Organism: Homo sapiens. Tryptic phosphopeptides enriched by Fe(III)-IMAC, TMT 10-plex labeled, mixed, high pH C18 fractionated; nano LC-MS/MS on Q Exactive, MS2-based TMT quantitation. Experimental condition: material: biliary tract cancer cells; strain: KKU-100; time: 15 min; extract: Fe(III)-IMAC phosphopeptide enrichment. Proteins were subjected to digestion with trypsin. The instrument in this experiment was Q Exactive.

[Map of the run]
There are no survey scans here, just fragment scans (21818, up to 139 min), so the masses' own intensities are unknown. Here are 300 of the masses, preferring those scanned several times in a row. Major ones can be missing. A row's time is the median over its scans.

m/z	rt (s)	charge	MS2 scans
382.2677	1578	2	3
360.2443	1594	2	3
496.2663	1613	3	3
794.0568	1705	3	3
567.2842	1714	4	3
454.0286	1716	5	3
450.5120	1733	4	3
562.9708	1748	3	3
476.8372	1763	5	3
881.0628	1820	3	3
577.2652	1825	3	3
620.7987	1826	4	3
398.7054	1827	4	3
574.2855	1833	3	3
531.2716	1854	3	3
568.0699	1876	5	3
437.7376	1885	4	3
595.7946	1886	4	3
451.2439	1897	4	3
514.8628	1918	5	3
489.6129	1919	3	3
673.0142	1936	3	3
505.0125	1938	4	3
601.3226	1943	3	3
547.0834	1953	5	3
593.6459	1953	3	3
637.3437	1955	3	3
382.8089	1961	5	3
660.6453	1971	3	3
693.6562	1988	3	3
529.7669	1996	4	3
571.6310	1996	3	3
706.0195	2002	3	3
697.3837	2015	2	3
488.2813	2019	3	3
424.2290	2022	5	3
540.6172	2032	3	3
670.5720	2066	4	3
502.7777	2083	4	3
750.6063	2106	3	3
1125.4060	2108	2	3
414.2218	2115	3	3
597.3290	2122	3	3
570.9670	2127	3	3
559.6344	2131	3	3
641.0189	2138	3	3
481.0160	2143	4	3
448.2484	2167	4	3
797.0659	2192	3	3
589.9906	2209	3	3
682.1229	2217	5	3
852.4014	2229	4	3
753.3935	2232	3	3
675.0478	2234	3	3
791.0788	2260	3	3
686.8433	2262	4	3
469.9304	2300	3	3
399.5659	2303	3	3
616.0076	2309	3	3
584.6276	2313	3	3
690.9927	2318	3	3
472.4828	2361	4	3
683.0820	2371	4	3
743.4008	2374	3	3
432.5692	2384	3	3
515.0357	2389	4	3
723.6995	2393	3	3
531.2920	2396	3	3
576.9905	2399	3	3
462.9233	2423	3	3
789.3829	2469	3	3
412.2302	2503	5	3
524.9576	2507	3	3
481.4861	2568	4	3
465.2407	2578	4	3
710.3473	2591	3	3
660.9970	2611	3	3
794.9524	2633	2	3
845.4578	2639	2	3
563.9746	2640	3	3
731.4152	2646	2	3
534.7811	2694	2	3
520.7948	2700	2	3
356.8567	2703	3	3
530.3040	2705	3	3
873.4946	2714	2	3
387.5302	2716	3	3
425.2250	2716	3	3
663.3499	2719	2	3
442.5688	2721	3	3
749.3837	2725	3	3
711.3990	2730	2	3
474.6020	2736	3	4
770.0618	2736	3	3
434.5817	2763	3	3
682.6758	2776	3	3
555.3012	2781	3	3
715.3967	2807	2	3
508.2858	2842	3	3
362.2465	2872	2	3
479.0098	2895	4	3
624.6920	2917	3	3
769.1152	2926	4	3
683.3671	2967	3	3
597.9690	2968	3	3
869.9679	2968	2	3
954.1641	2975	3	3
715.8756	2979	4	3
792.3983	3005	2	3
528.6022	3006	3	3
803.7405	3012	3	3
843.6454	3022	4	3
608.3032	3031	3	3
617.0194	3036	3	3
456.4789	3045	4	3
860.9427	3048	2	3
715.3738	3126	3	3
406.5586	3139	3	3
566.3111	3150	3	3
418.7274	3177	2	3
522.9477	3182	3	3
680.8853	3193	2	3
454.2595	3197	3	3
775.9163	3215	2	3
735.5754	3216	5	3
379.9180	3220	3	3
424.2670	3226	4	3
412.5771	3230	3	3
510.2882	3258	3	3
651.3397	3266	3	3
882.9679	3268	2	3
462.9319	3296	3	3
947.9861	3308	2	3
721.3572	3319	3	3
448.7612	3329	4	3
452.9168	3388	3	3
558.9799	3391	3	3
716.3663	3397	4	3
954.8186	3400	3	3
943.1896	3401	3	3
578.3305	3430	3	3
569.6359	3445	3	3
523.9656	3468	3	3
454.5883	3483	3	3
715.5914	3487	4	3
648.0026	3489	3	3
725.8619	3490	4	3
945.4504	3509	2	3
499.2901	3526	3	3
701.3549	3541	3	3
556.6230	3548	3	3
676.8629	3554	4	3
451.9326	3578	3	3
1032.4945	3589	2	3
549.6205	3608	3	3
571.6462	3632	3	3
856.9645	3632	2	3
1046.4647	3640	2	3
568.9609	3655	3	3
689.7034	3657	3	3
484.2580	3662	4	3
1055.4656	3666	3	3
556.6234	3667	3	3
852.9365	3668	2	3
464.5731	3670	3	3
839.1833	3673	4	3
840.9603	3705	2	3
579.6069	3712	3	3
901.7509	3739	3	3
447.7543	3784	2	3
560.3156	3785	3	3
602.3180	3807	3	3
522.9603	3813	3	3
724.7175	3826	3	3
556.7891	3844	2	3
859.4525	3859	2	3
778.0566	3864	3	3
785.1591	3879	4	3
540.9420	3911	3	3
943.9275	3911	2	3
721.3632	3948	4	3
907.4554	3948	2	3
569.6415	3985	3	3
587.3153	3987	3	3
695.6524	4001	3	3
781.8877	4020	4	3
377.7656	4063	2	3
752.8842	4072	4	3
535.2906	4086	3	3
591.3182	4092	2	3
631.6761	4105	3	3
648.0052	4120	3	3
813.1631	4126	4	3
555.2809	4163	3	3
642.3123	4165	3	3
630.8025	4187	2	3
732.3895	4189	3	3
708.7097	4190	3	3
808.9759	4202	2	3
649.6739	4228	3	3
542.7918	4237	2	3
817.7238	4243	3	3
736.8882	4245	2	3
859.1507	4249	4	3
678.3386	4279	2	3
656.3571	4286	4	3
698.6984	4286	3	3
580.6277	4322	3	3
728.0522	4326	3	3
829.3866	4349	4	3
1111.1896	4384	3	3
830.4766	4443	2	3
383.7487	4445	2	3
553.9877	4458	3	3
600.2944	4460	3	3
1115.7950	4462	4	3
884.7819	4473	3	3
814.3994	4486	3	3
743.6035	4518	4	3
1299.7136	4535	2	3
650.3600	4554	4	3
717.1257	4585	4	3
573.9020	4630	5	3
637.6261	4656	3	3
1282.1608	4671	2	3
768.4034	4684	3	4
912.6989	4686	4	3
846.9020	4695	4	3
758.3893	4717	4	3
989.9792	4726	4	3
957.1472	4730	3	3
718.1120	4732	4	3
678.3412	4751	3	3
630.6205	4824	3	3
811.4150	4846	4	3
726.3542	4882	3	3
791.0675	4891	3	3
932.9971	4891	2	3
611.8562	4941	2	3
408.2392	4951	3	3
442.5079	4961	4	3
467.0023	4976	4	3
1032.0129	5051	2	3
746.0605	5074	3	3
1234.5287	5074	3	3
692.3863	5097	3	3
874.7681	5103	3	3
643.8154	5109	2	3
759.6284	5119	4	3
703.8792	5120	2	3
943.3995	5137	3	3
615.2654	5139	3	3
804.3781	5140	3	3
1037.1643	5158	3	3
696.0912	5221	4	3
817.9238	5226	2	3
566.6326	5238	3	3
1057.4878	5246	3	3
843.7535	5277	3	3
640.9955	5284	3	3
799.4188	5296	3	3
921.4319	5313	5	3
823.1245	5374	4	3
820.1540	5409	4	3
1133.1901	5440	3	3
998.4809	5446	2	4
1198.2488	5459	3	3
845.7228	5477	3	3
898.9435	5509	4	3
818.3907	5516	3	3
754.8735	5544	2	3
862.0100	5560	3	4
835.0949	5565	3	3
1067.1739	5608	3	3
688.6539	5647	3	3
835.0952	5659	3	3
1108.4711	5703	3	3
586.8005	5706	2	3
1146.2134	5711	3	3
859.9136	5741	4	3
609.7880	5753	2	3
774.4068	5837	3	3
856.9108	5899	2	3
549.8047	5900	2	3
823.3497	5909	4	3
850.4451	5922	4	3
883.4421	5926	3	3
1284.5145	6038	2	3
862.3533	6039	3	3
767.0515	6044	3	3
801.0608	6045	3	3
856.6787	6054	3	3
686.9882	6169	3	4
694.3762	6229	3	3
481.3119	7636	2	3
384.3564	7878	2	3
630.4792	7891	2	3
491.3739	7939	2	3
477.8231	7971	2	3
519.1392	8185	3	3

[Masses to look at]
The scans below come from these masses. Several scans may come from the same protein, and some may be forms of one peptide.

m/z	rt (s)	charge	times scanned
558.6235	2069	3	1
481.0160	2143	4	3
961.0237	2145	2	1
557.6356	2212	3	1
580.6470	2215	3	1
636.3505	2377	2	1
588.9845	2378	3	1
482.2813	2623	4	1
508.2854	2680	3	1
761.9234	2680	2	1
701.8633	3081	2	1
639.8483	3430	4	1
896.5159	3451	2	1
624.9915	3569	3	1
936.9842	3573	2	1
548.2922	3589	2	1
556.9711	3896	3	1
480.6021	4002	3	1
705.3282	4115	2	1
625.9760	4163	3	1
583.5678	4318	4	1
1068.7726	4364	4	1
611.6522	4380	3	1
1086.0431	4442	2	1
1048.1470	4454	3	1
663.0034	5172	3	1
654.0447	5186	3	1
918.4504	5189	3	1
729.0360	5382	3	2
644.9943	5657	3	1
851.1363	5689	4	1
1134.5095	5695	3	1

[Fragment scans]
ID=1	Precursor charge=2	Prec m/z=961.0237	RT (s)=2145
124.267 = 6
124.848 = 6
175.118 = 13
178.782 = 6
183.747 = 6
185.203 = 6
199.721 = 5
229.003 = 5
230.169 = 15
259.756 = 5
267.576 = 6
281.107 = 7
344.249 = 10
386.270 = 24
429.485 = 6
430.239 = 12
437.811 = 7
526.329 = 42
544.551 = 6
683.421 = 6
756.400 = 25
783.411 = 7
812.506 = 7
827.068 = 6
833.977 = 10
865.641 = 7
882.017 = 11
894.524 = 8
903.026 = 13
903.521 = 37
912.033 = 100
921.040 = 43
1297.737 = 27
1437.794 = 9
Annotation:
mz,ion
175.118,y1
230.169,tag ion
386.270,b1
430.239,y4
526.329,b3-H3PO4
756.400,y8
912.033,precursor-H3PO4++
1297.737,y11
1437.794,y13-H3PO4
Proposed peptide: [+229.1629]-RAS[+79.9663]PSK[+229.1629]PASAPASR - 90%
Protein: Microtubule-associated protein 4 (MAP4, P27816)

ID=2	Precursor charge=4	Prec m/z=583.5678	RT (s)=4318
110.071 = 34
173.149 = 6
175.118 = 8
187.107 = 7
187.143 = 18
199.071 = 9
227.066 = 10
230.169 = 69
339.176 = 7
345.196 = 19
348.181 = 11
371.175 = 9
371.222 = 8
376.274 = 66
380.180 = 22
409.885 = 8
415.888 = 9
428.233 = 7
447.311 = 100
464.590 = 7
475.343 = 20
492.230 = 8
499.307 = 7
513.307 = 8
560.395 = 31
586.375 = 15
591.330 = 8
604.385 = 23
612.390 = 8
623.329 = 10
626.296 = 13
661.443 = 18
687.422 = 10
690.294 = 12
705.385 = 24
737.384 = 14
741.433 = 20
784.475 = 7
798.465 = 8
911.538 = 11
Annotation:
mz,ion
230.169,tag ion
345.196,b1
376.274,y1
428.233,b2-CH4SO
447.311,y2
492.230,b2
560.395,y3
586.375,int K[+229.1629]LD
623.329,b7-H3PO4++
661.443,y4
687.422,int TK[+229.1629]LD
690.294,b4-H3PO4
737.384,b9-H3PO4++
784.475,int PTK[+229.1629]LD
Proposed peptide: [+229.1629]-DM[+15.9949]ES[+79.9663]PTK[+229.1629]LDVTLAK[+229.1629] - 95%
Protein: Microtubule-associated protein 4 (MAP4, P27816)

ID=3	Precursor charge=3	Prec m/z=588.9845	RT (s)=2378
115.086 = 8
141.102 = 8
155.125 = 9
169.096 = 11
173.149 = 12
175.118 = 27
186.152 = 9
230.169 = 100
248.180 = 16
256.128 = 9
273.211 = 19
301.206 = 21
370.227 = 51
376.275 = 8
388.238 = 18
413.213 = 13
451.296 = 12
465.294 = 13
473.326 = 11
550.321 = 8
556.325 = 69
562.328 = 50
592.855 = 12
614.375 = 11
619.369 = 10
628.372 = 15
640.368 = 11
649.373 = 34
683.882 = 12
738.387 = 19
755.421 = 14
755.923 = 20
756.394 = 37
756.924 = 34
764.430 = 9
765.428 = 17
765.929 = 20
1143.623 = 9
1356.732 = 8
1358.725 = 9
Annotation:
mz,ion
175.118,y1
230.169,tag ion
256.128,int PAS
273.211,a1
301.206,b1
370.227,b2-H2O
388.238,b2
465.294,b5++
556.325,precursor-H3PO4+++
592.855,b8++
619.369,b9-H2O++
628.372,b9++
640.368,y11-H3PO4++
683.882,y12-H3PO4++
738.387,y8-H3PO4
Proposed peptide: [+229.1629]-ASPSK[+229.1629]PASAPAS[+79.9663]R - 30%; else [+229.1629]-ASPSK[+229.1629]PAS[+79.9663]APASR - 25%; else [+229.1629]-ASPS[+79.9663]K[+229.1629]PASAPASR - 20%; else [+229.1629]-AS[+79.9663]PSK[+229.1629]PASAPASR - 20%
The peaks do not settle the modification site.
Protein: Microtubule-associated protein 4 (MAP4, P27816)

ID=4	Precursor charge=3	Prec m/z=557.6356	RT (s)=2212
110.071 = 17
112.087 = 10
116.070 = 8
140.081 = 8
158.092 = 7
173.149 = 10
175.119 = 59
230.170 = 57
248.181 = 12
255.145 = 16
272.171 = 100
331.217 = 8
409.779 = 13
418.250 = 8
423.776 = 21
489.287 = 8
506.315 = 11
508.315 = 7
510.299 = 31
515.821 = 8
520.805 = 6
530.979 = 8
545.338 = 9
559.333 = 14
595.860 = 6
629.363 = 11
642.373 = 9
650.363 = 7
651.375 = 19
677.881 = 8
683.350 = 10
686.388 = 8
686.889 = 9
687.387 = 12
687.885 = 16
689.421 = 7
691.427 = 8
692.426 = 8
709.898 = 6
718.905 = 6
Annotation:
mz,ion
112.087,imm(R-NH3)
158.092,y1-NH3
175.119,y1
230.170,tag ion
255.145,y2-NH3
272.171,y2
331.217,b1
418.250,b2
423.776,b4++
489.287,b3
515.821,b6++
559.333,b7++
651.375,b9-H3PO4++
Proposed peptide: [+229.1629]-TSAK[+229.1629]PSSTT[+79.9663]PR - 90%; else [+229.1629]-TSAK[+229.1629]PSST[+79.9663]TPR - 5%
The peaks do not settle the modification site.
Protein: Microtubule-associated protein 4 (MAP4, P27816)

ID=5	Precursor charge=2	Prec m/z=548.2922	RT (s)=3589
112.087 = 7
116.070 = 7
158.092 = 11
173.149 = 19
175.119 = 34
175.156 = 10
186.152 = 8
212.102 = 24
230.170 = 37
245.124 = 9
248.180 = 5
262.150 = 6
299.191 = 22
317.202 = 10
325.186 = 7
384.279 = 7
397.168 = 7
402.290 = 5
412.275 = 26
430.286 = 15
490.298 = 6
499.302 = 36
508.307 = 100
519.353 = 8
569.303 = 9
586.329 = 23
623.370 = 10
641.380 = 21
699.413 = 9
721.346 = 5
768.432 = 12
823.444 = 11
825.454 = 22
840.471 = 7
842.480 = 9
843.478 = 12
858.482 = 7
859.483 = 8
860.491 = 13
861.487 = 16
Annotation:
mz,ion
112.087,imm(R-NH3)
158.092,y1-NH3
175.119,y1
230.170,tag ion
245.124,y2-NH3
262.150,y2
325.186,int LPN
397.168,b1
412.275,b2-H3PO4
499.302,precursor-H3PO4++
569.303,y5-NH3
586.329,y5
623.370,b4-H3PO4
699.413,y6
721.346,b4
Proposed peptide: [+229.1629]-S[+79.9663]LPNLSR - 99%
Protein: SLAIN motif-containing protein 2 (SLAIN2, Q9P270)

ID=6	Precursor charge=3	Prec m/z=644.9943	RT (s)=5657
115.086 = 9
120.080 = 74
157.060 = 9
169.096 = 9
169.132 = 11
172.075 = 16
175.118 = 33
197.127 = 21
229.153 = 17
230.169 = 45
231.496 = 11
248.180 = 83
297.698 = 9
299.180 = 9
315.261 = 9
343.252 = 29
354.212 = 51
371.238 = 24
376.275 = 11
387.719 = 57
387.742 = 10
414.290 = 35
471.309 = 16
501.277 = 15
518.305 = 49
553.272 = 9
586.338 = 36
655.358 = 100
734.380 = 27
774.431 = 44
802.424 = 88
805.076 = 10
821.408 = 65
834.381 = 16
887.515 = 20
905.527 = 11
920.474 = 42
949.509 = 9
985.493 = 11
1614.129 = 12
Annotation:
mz,ion
120.080,imm(F)
169.132,int PV-CO
175.118,y1
197.127,int PV
230.169,tag ion
315.261,a1
343.252,b1
354.212,y3-NH3
371.238,y3
414.290,b2
471.309,b3
501.277,y4-NH3
518.305,y4
586.338,b4
655.358,b5-H3PO4
734.380,y6
802.424,b6-H3PO4
821.408,y7
920.474,y8
Proposed peptide: [+229.1629]-LAGDS[+79.9663]FIVSSEFPVR - 99%
Protein: TATA box-binding protein-associated factor RNA polymerase I subunit D (TAF1D, Q9H5J8)

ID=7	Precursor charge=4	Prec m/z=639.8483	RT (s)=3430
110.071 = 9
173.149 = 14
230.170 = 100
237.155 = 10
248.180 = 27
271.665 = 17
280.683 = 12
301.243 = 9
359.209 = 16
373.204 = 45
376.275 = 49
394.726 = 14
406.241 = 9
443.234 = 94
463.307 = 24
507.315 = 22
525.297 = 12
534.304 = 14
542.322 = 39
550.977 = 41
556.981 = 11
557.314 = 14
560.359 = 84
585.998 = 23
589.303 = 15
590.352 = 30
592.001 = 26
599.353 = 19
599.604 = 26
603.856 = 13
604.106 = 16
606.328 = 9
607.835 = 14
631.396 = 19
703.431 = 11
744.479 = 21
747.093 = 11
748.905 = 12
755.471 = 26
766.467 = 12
Annotation:
mz,ion
230.170,tag ion
280.683,y3++
359.209,b1
373.204,b4++
376.275,y1
443.234,b6-H3PO4++
463.307,y2
560.359,y3
589.303,b3
631.396,y4
744.479,y5
Proposed peptide: [+229.1629]-ETERAS[+79.9663]PIK[+229.1629]M[+15.9949]DLAPSK[+229.1629] - 99%
Protein: Microtubule-associated protein 4 (MAP4, P27816)

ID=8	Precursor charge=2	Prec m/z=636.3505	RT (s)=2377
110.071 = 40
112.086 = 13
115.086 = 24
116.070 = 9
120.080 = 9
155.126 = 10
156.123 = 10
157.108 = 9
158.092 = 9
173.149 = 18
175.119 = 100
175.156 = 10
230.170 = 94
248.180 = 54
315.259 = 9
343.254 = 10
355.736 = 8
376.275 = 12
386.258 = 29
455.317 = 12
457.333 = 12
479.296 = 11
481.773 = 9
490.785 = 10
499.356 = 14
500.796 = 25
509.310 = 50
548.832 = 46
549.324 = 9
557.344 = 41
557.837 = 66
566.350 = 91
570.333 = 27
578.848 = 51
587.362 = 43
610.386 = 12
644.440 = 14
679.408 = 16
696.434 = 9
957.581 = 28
Annotation:
mz,ion
112.086,imm(R-NH3)
120.080,imm(F)
157.108,y1-H2O
158.092,y1-NH3
175.119,y1
230.170,tag ion
315.259,a1
343.254,b1
499.356,b2
587.362,precursor-H3PO4++
610.386,b3-NH3
696.434,b4-H3PO4
Proposed peptide: [+229.1629]-LRQS[+79.9663]FRR - 65%
Protein: Protein numb homolog (NUMB, P49757) (or a close relative), if the peptide is right

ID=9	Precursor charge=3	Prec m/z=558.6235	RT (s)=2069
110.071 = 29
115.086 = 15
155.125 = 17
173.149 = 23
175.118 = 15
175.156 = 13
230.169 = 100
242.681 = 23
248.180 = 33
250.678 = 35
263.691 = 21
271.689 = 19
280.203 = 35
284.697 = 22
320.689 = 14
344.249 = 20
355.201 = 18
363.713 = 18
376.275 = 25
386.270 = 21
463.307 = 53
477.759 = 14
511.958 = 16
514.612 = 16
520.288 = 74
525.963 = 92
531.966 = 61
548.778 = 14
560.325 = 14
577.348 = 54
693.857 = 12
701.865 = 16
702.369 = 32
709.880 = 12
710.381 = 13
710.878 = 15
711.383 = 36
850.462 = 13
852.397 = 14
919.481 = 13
Annotation:
mz,ion
230.169,tag ion
271.689,b2++
320.689,b3-NH3++
363.713,b4-H3PO4++
376.275,y1
386.270,b1
463.307,y2
525.963,precursor-H3PO4+++
560.325,y3-NH3
577.348,y3
850.462,y5
919.481,y6-H3PO4
Proposed peptide: [+229.1629]-RRDS[+79.9663]C[+57.0215]LNSK[+229.1629] - 99%
Protein: G2 and S phase-expressed protein 1 (GTSE1, Q9NYZ3)

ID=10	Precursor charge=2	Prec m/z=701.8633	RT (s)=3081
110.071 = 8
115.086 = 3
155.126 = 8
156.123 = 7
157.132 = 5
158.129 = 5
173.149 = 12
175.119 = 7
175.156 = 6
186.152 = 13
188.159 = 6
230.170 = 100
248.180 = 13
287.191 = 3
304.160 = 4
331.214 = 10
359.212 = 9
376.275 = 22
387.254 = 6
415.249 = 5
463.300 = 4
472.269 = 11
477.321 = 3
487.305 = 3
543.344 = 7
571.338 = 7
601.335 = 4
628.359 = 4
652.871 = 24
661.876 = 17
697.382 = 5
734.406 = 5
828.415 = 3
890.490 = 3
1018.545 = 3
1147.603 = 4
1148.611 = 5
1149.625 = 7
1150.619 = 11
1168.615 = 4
Annotation:
mz,ion
230.170,tag ion
287.191,b1
376.275,y1
387.254,a3
415.249,b3
472.269,b4
477.321,y2
543.344,a5
571.338,b5
628.359,b6
652.871,precursor-H3PO4++
697.382,b7-H3PO4
734.406,y5-H3PO4
828.415,b8-H3PO4
890.490,y7-H3PO4
1018.545,y9-H3PO4
Proposed peptide: [+229.1629]-GGAGVGS[+79.9663]MTK[+229.1629] - 98%
Protein: Small ribosomal subunit protein eS19 (RPS19, P39019)

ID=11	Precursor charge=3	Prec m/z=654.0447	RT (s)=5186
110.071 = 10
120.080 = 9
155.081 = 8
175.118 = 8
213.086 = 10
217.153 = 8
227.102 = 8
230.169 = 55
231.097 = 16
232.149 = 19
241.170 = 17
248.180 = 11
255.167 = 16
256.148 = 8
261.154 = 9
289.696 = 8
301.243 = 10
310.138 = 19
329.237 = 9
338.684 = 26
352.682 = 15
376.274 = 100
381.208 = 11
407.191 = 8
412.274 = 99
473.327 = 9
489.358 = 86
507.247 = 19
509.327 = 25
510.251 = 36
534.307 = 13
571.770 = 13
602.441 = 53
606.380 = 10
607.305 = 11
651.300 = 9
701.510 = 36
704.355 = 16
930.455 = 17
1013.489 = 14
Annotation:
mz,ion
213.086,int ET-H2O
227.102,int PE
230.169,tag ion
231.097,int ET
301.243,a1
329.237,b1
376.274,y1
412.274,b2-H3PO4
489.358,y2
509.327,b3-H3PO4
510.251,b2
602.441,y3
606.380,b4-H3PO4
607.305,b3
651.300,int PPPETE
701.510,y4
704.355,b4
930.455,b6
1013.489,b7-H2O
Proposed peptide: [+229.1629]-VT[+79.9663]PPPETEVVLIK[+229.1629] - 99%
Protein: Microtubule-associated protein 4 (MAP4, P27816)

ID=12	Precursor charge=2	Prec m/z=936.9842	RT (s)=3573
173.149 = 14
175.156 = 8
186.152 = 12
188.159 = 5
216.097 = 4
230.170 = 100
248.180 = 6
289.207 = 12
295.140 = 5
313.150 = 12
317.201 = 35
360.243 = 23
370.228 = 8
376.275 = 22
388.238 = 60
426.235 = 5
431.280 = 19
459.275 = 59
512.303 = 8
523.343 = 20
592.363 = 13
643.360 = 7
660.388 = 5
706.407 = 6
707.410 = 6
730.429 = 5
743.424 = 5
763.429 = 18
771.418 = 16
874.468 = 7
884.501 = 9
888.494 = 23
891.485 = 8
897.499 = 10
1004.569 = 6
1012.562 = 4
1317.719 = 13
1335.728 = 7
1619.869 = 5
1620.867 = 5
Annotation:
mz,ion
216.097,int SQ
230.170,tag ion
289.207,a1
295.140,int PSQ-H2O
313.150,int PSQ
317.201,b1
360.243,a2
370.228,b2-H2O
376.275,y1
388.238,b2
426.235,int PSQL
431.280,a3
459.275,b3
523.343,y2
592.363,y3-H3PO4
643.360,b5
706.407,y4-H3PO4
743.424,a6
763.429,y5-H3PO4
771.418,b6
884.501,b7
891.485,y6-H3PO4
1004.569,y7-H3PO4
1012.562,b8
Proposed peptide: [+229.1629]-SAAPSQLQGNS[+79.9663]FK[+229.1629] - 99%
Protein: DNA repair and recombination protein RAD54B (RAD54B, Q9Y620)

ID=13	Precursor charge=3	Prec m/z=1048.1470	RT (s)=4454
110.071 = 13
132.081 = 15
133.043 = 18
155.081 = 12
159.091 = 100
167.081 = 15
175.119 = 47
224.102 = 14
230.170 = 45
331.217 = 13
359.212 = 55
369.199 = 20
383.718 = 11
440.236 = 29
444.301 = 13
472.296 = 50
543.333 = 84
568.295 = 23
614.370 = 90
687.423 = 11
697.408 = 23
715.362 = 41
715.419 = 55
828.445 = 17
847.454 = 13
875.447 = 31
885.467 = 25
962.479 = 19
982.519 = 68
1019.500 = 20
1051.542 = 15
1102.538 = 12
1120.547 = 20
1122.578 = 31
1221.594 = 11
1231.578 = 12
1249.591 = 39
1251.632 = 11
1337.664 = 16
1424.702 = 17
Annotation:
mz,ion
110.071,imm(H)
133.043,imm(C(cam))
155.081,int PG
159.091,imm(W)
175.119,y1
230.170,tag ion
331.217,a1
359.212,b1
369.199,y3
440.236,y4
444.301,a2
472.296,b2
543.333,b3
568.295,y5
614.370,b4
687.423,a5
697.408,b5-H2O
715.362,y6
715.419,b5
828.445,y7
847.454,a6
875.447,b6
885.467,y8
962.479,b7
982.519,y9
1019.500,b8
1051.542,y10-H3PO4
1102.538,b9-H2O
1120.547,b9
1122.578,y11-H3PO4
1221.594,a10
1231.578,b10-H2O
1249.591,b10
1337.664,y14-H3PO4
1424.702,y15-H3PO4
Proposed peptide: [+229.1629]-EIAATC[+57.0215]SGTEWGQSSGAAS[+79.9663]PGLFQAGHR - 99%
Protein: Protein numb homolog (NUMB, P49757)

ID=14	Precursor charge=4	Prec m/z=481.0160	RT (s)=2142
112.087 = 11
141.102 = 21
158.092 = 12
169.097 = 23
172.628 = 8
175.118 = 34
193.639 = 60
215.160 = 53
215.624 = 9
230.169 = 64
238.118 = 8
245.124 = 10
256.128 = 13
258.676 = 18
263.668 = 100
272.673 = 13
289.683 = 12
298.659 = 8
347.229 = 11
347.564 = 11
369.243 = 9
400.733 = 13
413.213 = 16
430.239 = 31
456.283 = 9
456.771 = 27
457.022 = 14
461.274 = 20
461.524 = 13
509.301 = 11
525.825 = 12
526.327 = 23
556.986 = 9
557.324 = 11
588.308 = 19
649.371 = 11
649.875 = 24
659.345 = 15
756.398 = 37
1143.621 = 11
The same neutral mass as scan 1, at another charge and at about the same time. Shared peaks include scan 1's y1, y4 and y8.
Annotation:
mz,ion
112.087,imm(R-NH3)
141.102,int PA-CO
158.092,y1-NH3
169.097,int PA
175.118,y1
193.639,b1++
215.624,y4++
230.169,tag ion
238.118,int PAS-H2O
245.124,y2-NH3
256.128,int PAS
263.668,b3-H3PO4++
413.213,y4-NH3
430.239,y4
526.327,b3-H3PO4
588.308,y6
649.371,y11++
659.345,y7
756.398,y8
Proposed peptide: [+229.1629]-RAS[+79.9663]PSK[+229.1629]PASAPASR - 98%
Protein: Microtubule-associated protein 4 (MAP4, P27816)

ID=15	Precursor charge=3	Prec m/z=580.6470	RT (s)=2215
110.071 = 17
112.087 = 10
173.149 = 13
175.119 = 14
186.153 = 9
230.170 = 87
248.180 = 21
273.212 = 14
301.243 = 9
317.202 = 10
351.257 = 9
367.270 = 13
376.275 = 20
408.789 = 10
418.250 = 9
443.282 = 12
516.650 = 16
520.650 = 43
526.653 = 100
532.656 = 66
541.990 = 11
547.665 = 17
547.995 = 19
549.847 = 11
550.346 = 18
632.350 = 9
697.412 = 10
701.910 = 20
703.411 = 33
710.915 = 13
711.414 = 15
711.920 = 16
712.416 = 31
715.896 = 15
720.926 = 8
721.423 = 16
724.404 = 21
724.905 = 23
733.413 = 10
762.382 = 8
Annotation:
mz,ion
230.170,tag ion
317.202,b1
367.270,y2++
376.275,y1
418.250,b2
547.995,precursor-H3PO4+++
762.382,b6-H3PO4
Proposed peptide: [+229.1629]-STS[+79.9663]TSSM[+15.9949]K[+229.1629]K[+229.1629] - 30%; else [+229.1629]-STSTS[+79.9663]SM[+15.9949]K[+229.1629]K[+229.1629] - 20%; else [+229.1629]-STST[+79.9663]SSM[+15.9949]K[+229.1629]K[+229.1629] - 20%; else [+229.1629]-STSTSS[+79.9663]M[+15.9949]K[+229.1629]K[+229.1629] - 15%
The peaks do not settle the modification site.
Protein: Microtubule-associated protein 4 (MAP4, P27816)

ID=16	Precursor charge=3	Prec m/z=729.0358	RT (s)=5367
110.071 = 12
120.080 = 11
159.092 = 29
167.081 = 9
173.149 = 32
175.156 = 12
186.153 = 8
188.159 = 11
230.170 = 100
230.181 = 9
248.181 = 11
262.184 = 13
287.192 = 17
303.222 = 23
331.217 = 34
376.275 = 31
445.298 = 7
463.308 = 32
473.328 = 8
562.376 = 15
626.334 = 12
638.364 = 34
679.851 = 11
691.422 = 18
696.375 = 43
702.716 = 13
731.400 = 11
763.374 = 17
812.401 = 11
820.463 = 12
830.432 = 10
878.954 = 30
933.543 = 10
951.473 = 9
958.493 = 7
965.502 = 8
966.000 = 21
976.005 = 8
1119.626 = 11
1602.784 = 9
Annotation:
mz,ion
159.092,imm(W)
230.170,tag ion
303.222,a1
331.217,b1
376.275,y1
445.298,y2-H2O
463.308,y2
562.376,y3
626.334,b4-H3PO4
638.364,y8++
691.422,y4
696.375,precursor-H3PO4+++
731.400,y10++
763.374,b11-H3PO4++
812.401,b6-H3PO4
820.463,y5
830.432,y12-H3PO4++
878.954,y13-H3PO4++
933.543,y6
1119.626,y7
Proposed peptide: [+229.1629]-TPS[+79.9663]EADRWLEEVSK[+229.1629] - 99%
Protein: Protein numb homolog (NUMB, P49757)

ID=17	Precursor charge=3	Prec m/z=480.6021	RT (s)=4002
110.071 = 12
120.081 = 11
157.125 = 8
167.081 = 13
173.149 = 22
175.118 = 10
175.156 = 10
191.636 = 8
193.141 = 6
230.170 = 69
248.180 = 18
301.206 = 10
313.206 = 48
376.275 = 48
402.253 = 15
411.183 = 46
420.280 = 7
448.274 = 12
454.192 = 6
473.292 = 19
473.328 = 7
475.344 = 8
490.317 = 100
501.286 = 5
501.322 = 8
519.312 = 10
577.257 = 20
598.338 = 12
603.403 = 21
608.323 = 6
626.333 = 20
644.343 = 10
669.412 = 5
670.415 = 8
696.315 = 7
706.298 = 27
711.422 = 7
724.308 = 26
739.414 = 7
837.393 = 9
Annotation:
mz,ion
230.170,tag ion
376.275,y1
411.183,b1
473.292,y2-NH3
490.317,y2
577.257,b3-H2O
603.403,y3
626.333,b4-H3PO4
696.315,a4
706.298,b4-H2O
724.308,b4
739.414,b5-H3PO4
837.393,b5
Proposed peptide: [+229.1629]-T[+79.9663]PSELINK[+229.1629] - 99%
Protein: a variant or close relative of Microtubule-associated protein 4 (MAP4, P27816)

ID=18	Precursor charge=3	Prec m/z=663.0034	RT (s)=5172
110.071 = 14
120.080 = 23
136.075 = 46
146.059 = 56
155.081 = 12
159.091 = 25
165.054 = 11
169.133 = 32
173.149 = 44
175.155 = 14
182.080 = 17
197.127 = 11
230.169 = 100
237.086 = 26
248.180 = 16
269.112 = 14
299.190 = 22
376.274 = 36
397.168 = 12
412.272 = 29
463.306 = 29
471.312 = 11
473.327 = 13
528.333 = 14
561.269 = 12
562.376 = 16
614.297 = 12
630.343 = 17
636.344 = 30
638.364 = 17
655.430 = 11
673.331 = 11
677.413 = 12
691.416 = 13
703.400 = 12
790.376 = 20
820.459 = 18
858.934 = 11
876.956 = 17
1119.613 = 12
Relative to scan 16, this peptide measures about 198.10 Da lighter. Recurring here: scan 16's y1, y2, y3, y4, y5, y7 and y8++.
Annotation:
mz,ion
159.091,imm(W)
230.169,tag ion
376.274,y1
397.168,b1
463.306,y2
562.376,y3
614.297,b4-H3PO4
630.343,precursor-H3PO4+++
638.364,y8++
691.416,y4
820.459,y5
1119.613,y7
Proposed peptide: [+229.1629]-S[+79.9663]EADRWLEEVSK[+229.1629] - 99%
Protein: Protein numb homolog (NUMB, P49757)

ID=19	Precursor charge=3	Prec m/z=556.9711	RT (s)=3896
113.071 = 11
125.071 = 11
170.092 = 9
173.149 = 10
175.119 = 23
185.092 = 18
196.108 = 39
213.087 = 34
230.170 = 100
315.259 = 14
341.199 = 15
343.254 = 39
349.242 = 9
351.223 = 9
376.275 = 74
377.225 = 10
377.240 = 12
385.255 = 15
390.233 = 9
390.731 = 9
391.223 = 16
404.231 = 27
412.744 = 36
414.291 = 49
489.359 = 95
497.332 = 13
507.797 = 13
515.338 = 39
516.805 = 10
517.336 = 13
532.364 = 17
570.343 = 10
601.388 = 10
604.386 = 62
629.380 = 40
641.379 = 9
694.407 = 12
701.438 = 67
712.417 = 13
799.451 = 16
Annotation:
mz,ion
185.092,int PD-CO
213.087,int PD
230.170,tag ion
315.259,a1
343.254,b1
351.223,y4++
376.275,y1
414.291,b2
489.359,y2
497.332,b3-H2O
515.338,b3
601.388,a4
604.386,y3
629.380,b4
701.438,y4
712.417,b5-H3PO4
799.451,b6-H3PO4
Proposed peptide: [+229.1629]-LATNT[+79.9663]SAPDLK[+229.1629] - 60%; else [+229.1629]-LATNTS[+79.9663]APDLK[+229.1629] - 40%
The peaks do not settle the modification site.
Protein: Microtubule-associated protein 4 (MAP4, P27816)

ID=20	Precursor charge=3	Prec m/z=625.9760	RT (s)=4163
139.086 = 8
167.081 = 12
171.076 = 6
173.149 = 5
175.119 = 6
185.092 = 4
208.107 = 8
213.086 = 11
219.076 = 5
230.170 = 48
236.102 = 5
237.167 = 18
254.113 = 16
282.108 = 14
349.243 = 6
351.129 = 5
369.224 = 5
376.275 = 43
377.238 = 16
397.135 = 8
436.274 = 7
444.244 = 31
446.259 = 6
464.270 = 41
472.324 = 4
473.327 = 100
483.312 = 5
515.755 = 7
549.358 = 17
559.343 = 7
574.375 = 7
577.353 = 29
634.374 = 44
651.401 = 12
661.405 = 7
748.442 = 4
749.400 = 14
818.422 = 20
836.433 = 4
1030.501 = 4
Annotation:
mz,ion
185.092,int PD-CO
213.086,int PD
230.170,tag ion
237.167,y2++
349.243,a1
376.275,y1
377.238,b1
436.274,a2
446.259,b2-H2O
464.270,b2
473.327,y2
549.358,a3
559.343,b3-H2O
574.375,y3
577.353,b3
634.374,b4
661.405,y4
748.442,y5
749.400,b5
818.422,b6-H3PO4
1030.501,b8-H3PO4
Proposed peptide: [+229.1629]-FSIGDS[+79.9663]PDSSTPK[+229.1629] - 95%
Protein: G2 and S phase-expressed protein 1 (GTSE1, Q9NYZ3)

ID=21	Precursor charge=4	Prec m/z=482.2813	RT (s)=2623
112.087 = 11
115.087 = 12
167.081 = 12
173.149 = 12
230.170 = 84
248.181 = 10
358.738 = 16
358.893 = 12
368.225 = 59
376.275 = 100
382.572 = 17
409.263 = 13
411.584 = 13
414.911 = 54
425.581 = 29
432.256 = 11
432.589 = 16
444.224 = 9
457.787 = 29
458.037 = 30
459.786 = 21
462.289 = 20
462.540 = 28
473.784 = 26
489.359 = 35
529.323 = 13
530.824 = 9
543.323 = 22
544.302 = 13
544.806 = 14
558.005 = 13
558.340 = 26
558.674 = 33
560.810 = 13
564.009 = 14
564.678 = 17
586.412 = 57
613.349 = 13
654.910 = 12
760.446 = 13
Annotation:
mz,ion
112.087,imm(R-NH3)
230.170,tag ion
358.738,b2++
368.225,b5+++
376.275,y1
409.263,b3++
457.787,precursor-H3PO4++++
458.037,precursor-H3PO4++++ isotope
473.784,b4++
489.359,y2
543.323,b5-NH3++
586.412,y3
Proposed peptide: [+229.1629]-K[+229.1629]ETERAS[+79.9663]PIK[+229.1629] - 99%
Protein: Microtubule-associated protein 4 (MAP4, P27816)

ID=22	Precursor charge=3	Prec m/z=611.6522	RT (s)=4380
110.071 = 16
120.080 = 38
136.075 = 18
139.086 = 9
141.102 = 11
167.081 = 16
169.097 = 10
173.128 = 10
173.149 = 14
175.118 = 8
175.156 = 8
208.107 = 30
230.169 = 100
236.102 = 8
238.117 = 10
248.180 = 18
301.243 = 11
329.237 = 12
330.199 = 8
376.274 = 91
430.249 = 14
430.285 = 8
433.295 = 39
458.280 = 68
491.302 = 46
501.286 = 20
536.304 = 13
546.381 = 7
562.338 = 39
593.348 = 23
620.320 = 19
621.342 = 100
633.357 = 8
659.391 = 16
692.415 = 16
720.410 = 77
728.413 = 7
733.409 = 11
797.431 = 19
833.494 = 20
Annotation:
mz,ion
136.075,imm(Y)
141.102,int PA-CO
169.097,int PA
230.169,tag ion
301.243,a1
329.237,b1
330.199,y4++
376.274,y1
430.285,a2
458.280,b2
491.302,y2
562.338,y3
593.348,a3
621.342,b3
659.391,y4
692.415,a4
720.410,b4
728.413,y5-H3PO4
833.494,b5
Proposed peptide: [+229.1629]-VEYVLSSS[+79.9663]PADK[+229.1629] - 60%; else [+229.1629]-VEYVLS[+79.9663]SSPADK[+229.1629] - 25%; else [+229.1629]-VEYVLSS[+79.9663]SPADK[+229.1629] - 15%
The peaks do not settle the modification site.
Protein: Pumilio homolog 2 (PUM2, Q8TB72)

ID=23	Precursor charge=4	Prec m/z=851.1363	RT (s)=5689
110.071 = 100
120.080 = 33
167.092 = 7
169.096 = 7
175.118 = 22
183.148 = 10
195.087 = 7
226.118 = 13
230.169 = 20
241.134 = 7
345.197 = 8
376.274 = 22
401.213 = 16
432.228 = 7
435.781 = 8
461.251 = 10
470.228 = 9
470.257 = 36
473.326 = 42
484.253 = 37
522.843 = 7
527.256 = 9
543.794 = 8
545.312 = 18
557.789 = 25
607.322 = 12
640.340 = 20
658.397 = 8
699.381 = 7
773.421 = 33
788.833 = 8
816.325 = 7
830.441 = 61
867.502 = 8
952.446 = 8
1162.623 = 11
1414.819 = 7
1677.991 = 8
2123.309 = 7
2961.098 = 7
Annotation:
mz,ion
110.071,imm(H)
120.080,imm(F)
167.092,int GH-CO
175.118,y1
195.087,int GH
230.169,tag ion
345.197,b1
401.213,y3
432.228,b2
484.253,b7++
527.256,y5-H3PO4
545.312,b3
557.789,b8++
607.322,b9++
640.340,y6-H3PO4
658.397,b4
699.381,b11++
773.421,b5
830.441,b6
Proposed peptide: [+229.1629]-DSLLDGHFVLATLSDTDSHS[+79.9663]QDLGS[+79.9663]PER - 35%; else [+229.1629]-DSLLDGHFVLATLSDTDS[+79.9663]HSQDLGS[+79.9663]PER - 20%; else [+229.1629]-DSLLDGHFVLATLS[+79.9663]DTDSHSQDLGS[+79.9663]PER - 20%; else [+229.1629]-DSLLDGHFVLATLSDT[+79.9663]DSHSQDLGS[+79.9663]PER - 10%
The peaks do not settle the modification site.
Protein: Cell cycle checkpoint control protein RAD9A (RAD9A, Q99638)

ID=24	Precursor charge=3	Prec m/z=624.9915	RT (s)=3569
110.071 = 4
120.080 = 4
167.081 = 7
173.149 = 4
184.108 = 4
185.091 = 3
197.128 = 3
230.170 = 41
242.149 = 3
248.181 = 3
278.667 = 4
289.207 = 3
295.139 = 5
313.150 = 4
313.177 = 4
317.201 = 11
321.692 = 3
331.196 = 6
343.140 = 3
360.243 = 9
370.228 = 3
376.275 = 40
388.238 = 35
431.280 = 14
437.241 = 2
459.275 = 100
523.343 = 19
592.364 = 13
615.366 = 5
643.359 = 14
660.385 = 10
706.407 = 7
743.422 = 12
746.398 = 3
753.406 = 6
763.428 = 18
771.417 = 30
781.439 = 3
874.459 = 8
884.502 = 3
The same neutral mass as scan 12, at another charge and at about the same time. The peaks in common include that scan's b1, b2, b3, b5, b6, b7, y1 and y2.
Annotation:
mz,ion
120.080,imm(F)
167.081,int PS-H2O
185.091,int PS
230.170,tag ion
242.149,int QL
289.207,a1
295.139,int PSQ-H2O
313.150,int PSQ
317.201,b1
360.243,a2
370.228,b2-H2O
376.275,y1
388.238,b2
431.280,a3
459.275,b3
523.343,y2
592.364,y3-H3PO4
615.366,a5
643.359,b5
706.407,y4-H3PO4
743.422,a6
753.406,b6-H2O
763.428,y5-H3PO4
771.417,b6
884.502,b7
Proposed peptide: [+229.1629]-SAAPSQLQGNS[+79.9663]FK[+229.1629] - 99%
Protein: DNA repair and recombination protein RAD54B (RAD54B, Q9Y620)

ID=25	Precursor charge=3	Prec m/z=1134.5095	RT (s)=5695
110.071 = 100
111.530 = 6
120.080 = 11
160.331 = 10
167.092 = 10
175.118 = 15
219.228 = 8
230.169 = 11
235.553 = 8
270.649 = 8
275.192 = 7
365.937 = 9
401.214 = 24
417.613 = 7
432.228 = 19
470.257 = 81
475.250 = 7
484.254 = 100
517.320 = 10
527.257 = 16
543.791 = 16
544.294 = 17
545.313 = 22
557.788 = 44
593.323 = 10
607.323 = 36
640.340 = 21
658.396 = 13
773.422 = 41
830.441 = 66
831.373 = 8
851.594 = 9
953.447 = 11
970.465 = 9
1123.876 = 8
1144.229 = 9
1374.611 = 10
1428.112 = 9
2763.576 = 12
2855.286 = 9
Annotation:
mz,ion
110.071,imm(H)
120.080,imm(F)
175.118,y1
230.169,tag ion
401.214,y3
432.228,b2
475.250,b7-H2O++
484.254,b7++
517.320,a3
527.257,y5-H3PO4
545.313,b3
557.788,b8++
607.323,b9++
640.340,y6-H3PO4
658.396,b4
773.422,b5
830.441,b6
970.465,y9-H3PO4
Proposed peptide: [+229.1629]-DSLLDGHFVLATLS[+79.9663]DTDSHSQDLGS[+79.9663]PER - 25%; else [+229.1629]-DSLLDGHFVLATLSDTDS[+79.9663]HSQDLGS[+79.9663]PER - 25%; else [+229.1629]-DSLLDGHFVLATLSDT[+79.9663]DSHSQDLGS[+79.9663]PER - 20%; else [+229.1629]-DSLLDGHFVLAT[+79.9663]LSDTDSHSQDLGS[+79.9663]PER - 15%
The peaks do not settle the modification site.
Protein: Cell cycle checkpoint control protein RAD9A (RAD9A, Q99638)

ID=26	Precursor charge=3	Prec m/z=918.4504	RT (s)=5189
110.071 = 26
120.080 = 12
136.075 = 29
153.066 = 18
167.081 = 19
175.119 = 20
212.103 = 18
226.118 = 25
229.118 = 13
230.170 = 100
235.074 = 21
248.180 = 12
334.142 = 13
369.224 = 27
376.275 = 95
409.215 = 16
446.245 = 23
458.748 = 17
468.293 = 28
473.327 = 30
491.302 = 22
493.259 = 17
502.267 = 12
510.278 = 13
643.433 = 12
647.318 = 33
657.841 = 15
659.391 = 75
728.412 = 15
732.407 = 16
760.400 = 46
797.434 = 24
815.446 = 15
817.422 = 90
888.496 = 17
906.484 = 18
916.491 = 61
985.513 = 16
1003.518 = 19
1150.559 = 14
Annotation:
mz,ion
136.075,imm(Y)
229.118,int VE
230.170,tag ion
235.074,int SM[+15.9949]
334.142,int VSM[+15.9949]
376.275,y1
446.245,b2
491.302,y2
647.318,b5
659.391,y4
728.412,y5-H3PO4
732.407,a6
760.400,b6
815.446,y6-H3PO4
817.422,b7
888.496,a8
916.491,b8
985.513,b9-H2O
1003.518,b9
1150.559,b10
Proposed peptide: [+229.1629]-SESGGLGVSM[+15.9949]VEYVLSSS[+79.9663]PADK[+229.1629] - 95%
Protein: Pumilio homolog 2 (PUM2, Q8TB72)

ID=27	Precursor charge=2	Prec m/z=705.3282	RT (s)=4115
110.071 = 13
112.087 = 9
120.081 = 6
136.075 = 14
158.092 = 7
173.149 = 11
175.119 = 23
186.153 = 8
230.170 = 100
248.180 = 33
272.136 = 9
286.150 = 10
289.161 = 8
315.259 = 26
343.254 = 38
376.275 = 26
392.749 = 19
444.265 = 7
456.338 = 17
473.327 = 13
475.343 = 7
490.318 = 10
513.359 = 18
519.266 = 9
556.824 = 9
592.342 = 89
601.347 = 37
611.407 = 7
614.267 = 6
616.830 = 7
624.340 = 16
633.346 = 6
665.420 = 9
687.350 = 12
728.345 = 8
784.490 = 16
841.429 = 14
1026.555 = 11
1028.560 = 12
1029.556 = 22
Annotation:
mz,ion
112.087,imm(R-NH3)
120.081,imm(F)
158.092,y1-NH3
175.119,y1
230.170,tag ion
272.136,y2-NH3
289.161,y2
315.259,a1
343.254,b1
456.338,b2
513.359,b3
519.266,y4-CH4SO
Proposed peptide: [+229.1629]-LLGM[+15.9949]S[+79.9663]FM[+15.9949]NR - 99%
Protein: Leucyl-cystinyl aminopeptidase (LNPEP, Q9UIQ6)

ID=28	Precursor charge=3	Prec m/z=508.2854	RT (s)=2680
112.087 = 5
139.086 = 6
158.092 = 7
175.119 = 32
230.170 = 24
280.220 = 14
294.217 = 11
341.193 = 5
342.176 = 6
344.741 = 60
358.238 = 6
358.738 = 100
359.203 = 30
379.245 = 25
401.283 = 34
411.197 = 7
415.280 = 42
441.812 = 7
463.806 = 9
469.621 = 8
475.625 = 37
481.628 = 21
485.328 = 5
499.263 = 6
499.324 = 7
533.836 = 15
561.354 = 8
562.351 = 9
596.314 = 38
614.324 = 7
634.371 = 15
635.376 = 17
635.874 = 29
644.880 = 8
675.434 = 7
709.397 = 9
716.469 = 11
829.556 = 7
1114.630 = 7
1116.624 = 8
Annotation:
mz,ion
112.087,imm(R-NH3)
158.092,y1-NH3
175.119,y1
230.170,tag ion
294.217,b1++
341.193,y3-H2O
342.176,y3-NH3
358.738,b2++
359.203,y3
415.280,b3++
463.806,b4++
475.625,precursor-H3PO4+++
499.263,y5-H3PO4
499.324,b5++
533.836,b6-H3PO4++
596.314,y6-H3PO4
709.397,y7-H3PO4
716.469,b2
829.556,b3
Proposed peptide: [+229.1629]-K[+229.1629]EIPAS[+79.9663]PSR - 99%
Protein: G2 and S phase-expressed protein 1 (GTSE1, Q9NYZ3)

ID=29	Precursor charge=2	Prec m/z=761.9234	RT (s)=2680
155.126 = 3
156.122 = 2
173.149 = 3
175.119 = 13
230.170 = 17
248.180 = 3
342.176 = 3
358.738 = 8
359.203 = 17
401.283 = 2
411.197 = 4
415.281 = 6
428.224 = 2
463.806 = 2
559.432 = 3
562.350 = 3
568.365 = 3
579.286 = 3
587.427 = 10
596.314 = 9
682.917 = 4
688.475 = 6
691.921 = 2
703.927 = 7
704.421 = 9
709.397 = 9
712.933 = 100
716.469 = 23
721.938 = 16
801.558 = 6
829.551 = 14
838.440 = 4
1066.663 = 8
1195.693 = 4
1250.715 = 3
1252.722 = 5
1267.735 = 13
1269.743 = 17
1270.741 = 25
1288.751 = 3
Same neutral mass as scan 28, at another charge and at about the same time. Recurring here: scan 28's b2, b3, b4++, y1 and y3.
Annotation:
mz,ion
175.119,y1
230.170,tag ion
342.176,y3-NH3
359.203,y3
428.224,y4-H3PO4
463.806,b4++
559.432,a1
587.427,b1
596.314,y6-H3PO4
688.475,a2
709.397,y7-H3PO4
712.933,precursor-H3PO4++
716.469,b2
801.558,a3
829.551,b3
838.440,y8-H3PO4
1066.663,b6-H3PO4
Proposed peptide: [+229.1629]-K[+229.1629]EIPAS[+79.9663]PSR - 99%
Protein: G2 and S phase-expressed protein 1 (GTSE1, Q9NYZ3)

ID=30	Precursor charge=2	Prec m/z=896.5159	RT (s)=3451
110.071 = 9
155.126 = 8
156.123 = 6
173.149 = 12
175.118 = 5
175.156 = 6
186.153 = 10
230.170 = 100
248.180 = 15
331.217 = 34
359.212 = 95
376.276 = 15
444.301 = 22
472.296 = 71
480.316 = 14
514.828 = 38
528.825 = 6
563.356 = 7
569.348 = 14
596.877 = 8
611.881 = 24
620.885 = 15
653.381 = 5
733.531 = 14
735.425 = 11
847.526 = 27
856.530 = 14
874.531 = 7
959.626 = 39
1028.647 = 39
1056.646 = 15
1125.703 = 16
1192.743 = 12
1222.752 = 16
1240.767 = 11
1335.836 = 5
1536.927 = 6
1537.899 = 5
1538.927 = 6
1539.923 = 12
Annotation:
mz,ion
230.170,tag ion
331.217,a1
359.212,b1
376.276,y1
444.301,a2
472.296,b2
480.316,y4++
514.828,y5-H3PO4++
563.356,y6-H3PO4++
569.348,b3
611.881,y7-H3PO4++
733.531,y2
735.425,b5-H3PO4
847.526,precursor-H3PO4++
959.626,y4
1028.647,y5-H3PO4
1125.703,y6-H3PO4
1222.752,y7-H3PO4
1335.836,y8-H3PO4
Proposed peptide: [+229.1629]-ELPPS[+79.9663]PEK[+229.1629]K[+229.1629] - 99%
Protein: Microtubule-associated protein 4 (MAP4, P27816)

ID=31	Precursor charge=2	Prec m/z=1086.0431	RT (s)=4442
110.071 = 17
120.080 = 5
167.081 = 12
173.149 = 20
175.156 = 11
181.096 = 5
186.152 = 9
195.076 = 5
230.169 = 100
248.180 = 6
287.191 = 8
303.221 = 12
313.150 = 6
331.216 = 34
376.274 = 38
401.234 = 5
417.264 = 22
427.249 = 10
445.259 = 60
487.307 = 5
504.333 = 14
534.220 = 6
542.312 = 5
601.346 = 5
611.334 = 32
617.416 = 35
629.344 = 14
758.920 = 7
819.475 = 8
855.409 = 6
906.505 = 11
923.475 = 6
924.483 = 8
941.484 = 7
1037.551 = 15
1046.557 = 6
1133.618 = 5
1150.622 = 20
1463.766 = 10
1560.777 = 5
Annotation:
mz,ion
120.080,imm(F)
230.169,tag ion
303.221,a1
331.216,b1
376.274,y1
417.264,a2
427.249,b2-H2O
445.259,b2
487.307,y2-NH3
504.333,y2
534.220,int PFSSD
542.312,b3
601.346,a4
611.334,b4-H2O
617.416,y3
629.344,b4
819.475,y5
906.505,y6
923.475,b7-H3PO4
1150.622,y8
Proposed peptide: [+229.1629]-TNPSPT[+79.9663]NPFSSDLQK[+229.1629] - 85%; else [+229.1629]-TNPS[+79.9663]PTNPFSSDLQK[+229.1629] - 15%
The peaks do not settle the modification site.
Protein: Protein numb homolog (NUMB, P49757)

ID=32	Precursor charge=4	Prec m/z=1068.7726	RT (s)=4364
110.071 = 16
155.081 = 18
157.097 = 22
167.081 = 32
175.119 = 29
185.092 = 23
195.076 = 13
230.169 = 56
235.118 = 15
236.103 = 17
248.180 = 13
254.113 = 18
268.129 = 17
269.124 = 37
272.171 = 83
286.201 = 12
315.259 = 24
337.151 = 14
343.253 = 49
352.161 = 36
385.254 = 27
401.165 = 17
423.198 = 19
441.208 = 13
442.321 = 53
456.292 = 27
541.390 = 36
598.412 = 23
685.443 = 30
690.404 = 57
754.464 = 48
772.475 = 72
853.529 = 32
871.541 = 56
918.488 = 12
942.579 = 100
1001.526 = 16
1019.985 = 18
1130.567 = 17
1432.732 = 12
Annotation:
mz,ion
110.071,imm(H)
155.081,int PG
157.097,int VG
167.081,int PS-H2O
175.119,y1
185.092,int PS
230.169,tag ion
235.118,int PH
269.124,int PGN
272.171,y2
315.259,a1
343.253,b1
385.254,y3
401.165,int PTSD
441.208,int PGNTA
442.321,b2
456.292,y4
541.390,b3
598.412,b4
685.443,b5
690.404,y6
754.464,b6-H2O
772.475,b6
853.529,b7-H2O
871.541,b7
918.488,y8
942.579,b8
1001.526,y9-CH4SO
1130.567,y10-CH4SO
Proposed peptide: [+229.1629]-IVVGSSVAPGNTAPS[+79.9663]PSSPTSPTSDATTSLEM[+15.9949]NNPHAIPR picked at isotope +2 - 20%; else [+229.1629]-IVVGSSVAPGNTAPSPSS[+79.9663]PTSPTSDATTSLEM[+15.9949]NNPHAIPR picked at isotope +2 - 15%; else [+229.1629]-IVVGSSVAPGNTAPSPSSPTS[+79.9663]PTSDATTSLEM[+15.9949]NNPHAIPR picked at isotope +2 - 15%; else [+229.1629]-IVVGSSVAPGNTAPSPSSPTSPTSDATTS[+79.9663]LEM[+15.9949]NNPHAIPR picked at isotope +2 - 5%
The peaks do not settle the modification site.
Protein: Protein numb homolog (NUMB, P49757), if the peptide is right

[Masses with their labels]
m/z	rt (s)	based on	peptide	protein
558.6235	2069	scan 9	[+229.1629]-RRDS[+79.9663]C[+57.0215]LNSK[+229.1629]	GTSE1
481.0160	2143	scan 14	[+229.1629]-RAS[+79.9663]PSK[+229.1629]PASAPASR	MAP4
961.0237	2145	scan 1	[+229.1629]-RAS[+79.9663]PSK[+229.1629]PASAPASR	MAP4
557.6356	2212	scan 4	[+229.1629]-TSAK[+229.1629]PSSTT[+79.9663]PR (site uncertain)	MAP4
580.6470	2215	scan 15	[+229.1629]-STS[+79.9663]TSSM[+15.9949]K[+229.1629]K[+229.1629] (site uncertain)	MAP4
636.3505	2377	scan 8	[+229.1629]-LRQS[+79.9663]FRR (uncertain)	NUMB (or a close relative), if the peptide is right
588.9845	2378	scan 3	[+229.1629]-ASPSK[+229.1629]PASAPAS[+79.9663]R (site uncertain)	MAP4
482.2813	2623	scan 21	[+229.1629]-K[+229.1629]ETERAS[+79.9663]PIK[+229.1629]	MAP4
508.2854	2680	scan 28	[+229.1629]-K[+229.1629]EIPAS[+79.9663]PSR	GTSE1
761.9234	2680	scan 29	[+229.1629]-K[+229.1629]EIPAS[+79.9663]PSR	GTSE1
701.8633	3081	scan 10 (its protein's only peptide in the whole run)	[+229.1629]-GGAGVGS[+79.9663]MTK[+229.1629]	RPS19 (rests on one peptide)
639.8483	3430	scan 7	[+229.1629]-ETERAS[+79.9663]PIK[+229.1629]M[+15.9949]DLAPSK[+229.1629]	MAP4
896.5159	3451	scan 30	[+229.1629]-ELPPS[+79.9663]PEK[+229.1629]K[+229.1629]	MAP4
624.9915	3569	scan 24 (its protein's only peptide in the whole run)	[+229.1629]-SAAPSQLQGNS[+79.9663]FK[+229.1629]	RAD54B (rests on one peptide)
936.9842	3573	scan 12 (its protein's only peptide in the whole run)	[+229.1629]-SAAPSQLQGNS[+79.9663]FK[+229.1629]	RAD54B (rests on one peptide)
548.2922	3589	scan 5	[+229.1629]-S[+79.9663]LPNLSR	SLAIN2
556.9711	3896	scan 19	[+229.1629]-LATNT[+79.9663]SAPDLK[+229.1629] (site uncertain)	MAP4
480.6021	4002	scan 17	[+229.1629]-T[+79.9663]PSELINK[+229.1629]	a variant or close relative of MAP4
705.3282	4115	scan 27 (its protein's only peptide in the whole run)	[+229.1629]-LLGM[+15.9949]S[+79.9663]FM[+15.9949]NR	LNPEP (rests on one peptide)
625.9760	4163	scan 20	[+229.1629]-FSIGDS[+79.9663]PDSSTPK[+229.1629]	GTSE1
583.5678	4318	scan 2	[+229.1629]-DM[+15.9949]ES[+79.9663]PTK[+229.1629]LDVTLAK[+229.1629]	MAP4
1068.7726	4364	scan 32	[+229.1629]-IVVGSSVAPGNTAPS[+79.9663]PSSPTSPTSDATTSLEM[+15.9949]NNPHAIPR picked at isotope +2 (only a guess)	NUMB, if the peptide is right
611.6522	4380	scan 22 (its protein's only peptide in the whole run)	[+229.1629]-VEYVLSSS[+79.9663]PADK[+229.1629] (site uncertain)	PUM2 (rests on one peptide)
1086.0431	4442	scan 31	[+229.1629]-TNPSPT[+79.9663]NPFSSDLQK[+229.1629] (site uncertain)	NUMB
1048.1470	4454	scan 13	[+229.1629]-EIAATC[+57.0215]SGTEWGQSSGAAS[+79.9663]PGLFQAGHR	NUMB
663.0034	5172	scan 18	[+229.1629]-S[+79.9663]EADRWLEEVSK[+229.1629]	NUMB
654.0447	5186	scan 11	[+229.1629]-VT[+79.9663]PPPETEVVLIK[+229.1629]	MAP4
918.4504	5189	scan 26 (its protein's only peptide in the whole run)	[+229.1629]-SESGGLGVSM[+15.9949]VEYVLSSS[+79.9663]PADK[+229.1629]	PUM2 (rests on one peptide)
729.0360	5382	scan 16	[+229.1629]-TPS[+79.9663]EADRWLEEVSK[+229.1629]	NUMB
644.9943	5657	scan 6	[+229.1629]-LAGDS[+79.9663]FIVSSEFPVR	TAF1D
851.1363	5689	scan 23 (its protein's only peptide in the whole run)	[+229.1629]-DSLLDGHFVLATLSDTDSHS[+79.9663]QDLGS[+79.9663]PER (site uncertain)	RAD9A (rests on one peptide)
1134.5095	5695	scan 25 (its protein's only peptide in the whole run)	[+229.1629]-DSLLDGHFVLATLS[+79.9663]DTDSHSQDLGS[+79.9663]PER (site uncertain)	RAD9A (rests on one peptide)

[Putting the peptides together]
- Scans 1, 2, 3, 4, 7, 11, 14, 15, 17, 19, 21 and 30: 11 peptides of Microtubule-associated protein 4 (MAP4, P27816) or of its close relatives.
- Scans 9, 20, 28 and 29: 3 peptides of G2 and S phase-expressed protein 1 (GTSE1, Q9NYZ3). These scans cover residues 257-265, 451-459 and 475-487 of its 739 residues.
- Scans 13, 16, 18 and 31: 4 peptides of Protein numb homolog (NUMB, P49757). These scans cover residues 407-434, 436-449 and 631-645 of its 651 residues. Scans 8 and 32 may belong here too.
- Scans 22 and 26: 2 peptides of Pumilio homolog 2 (PUM2, Q8TB72). These scans cover residues 85-106 of its 1066 residues.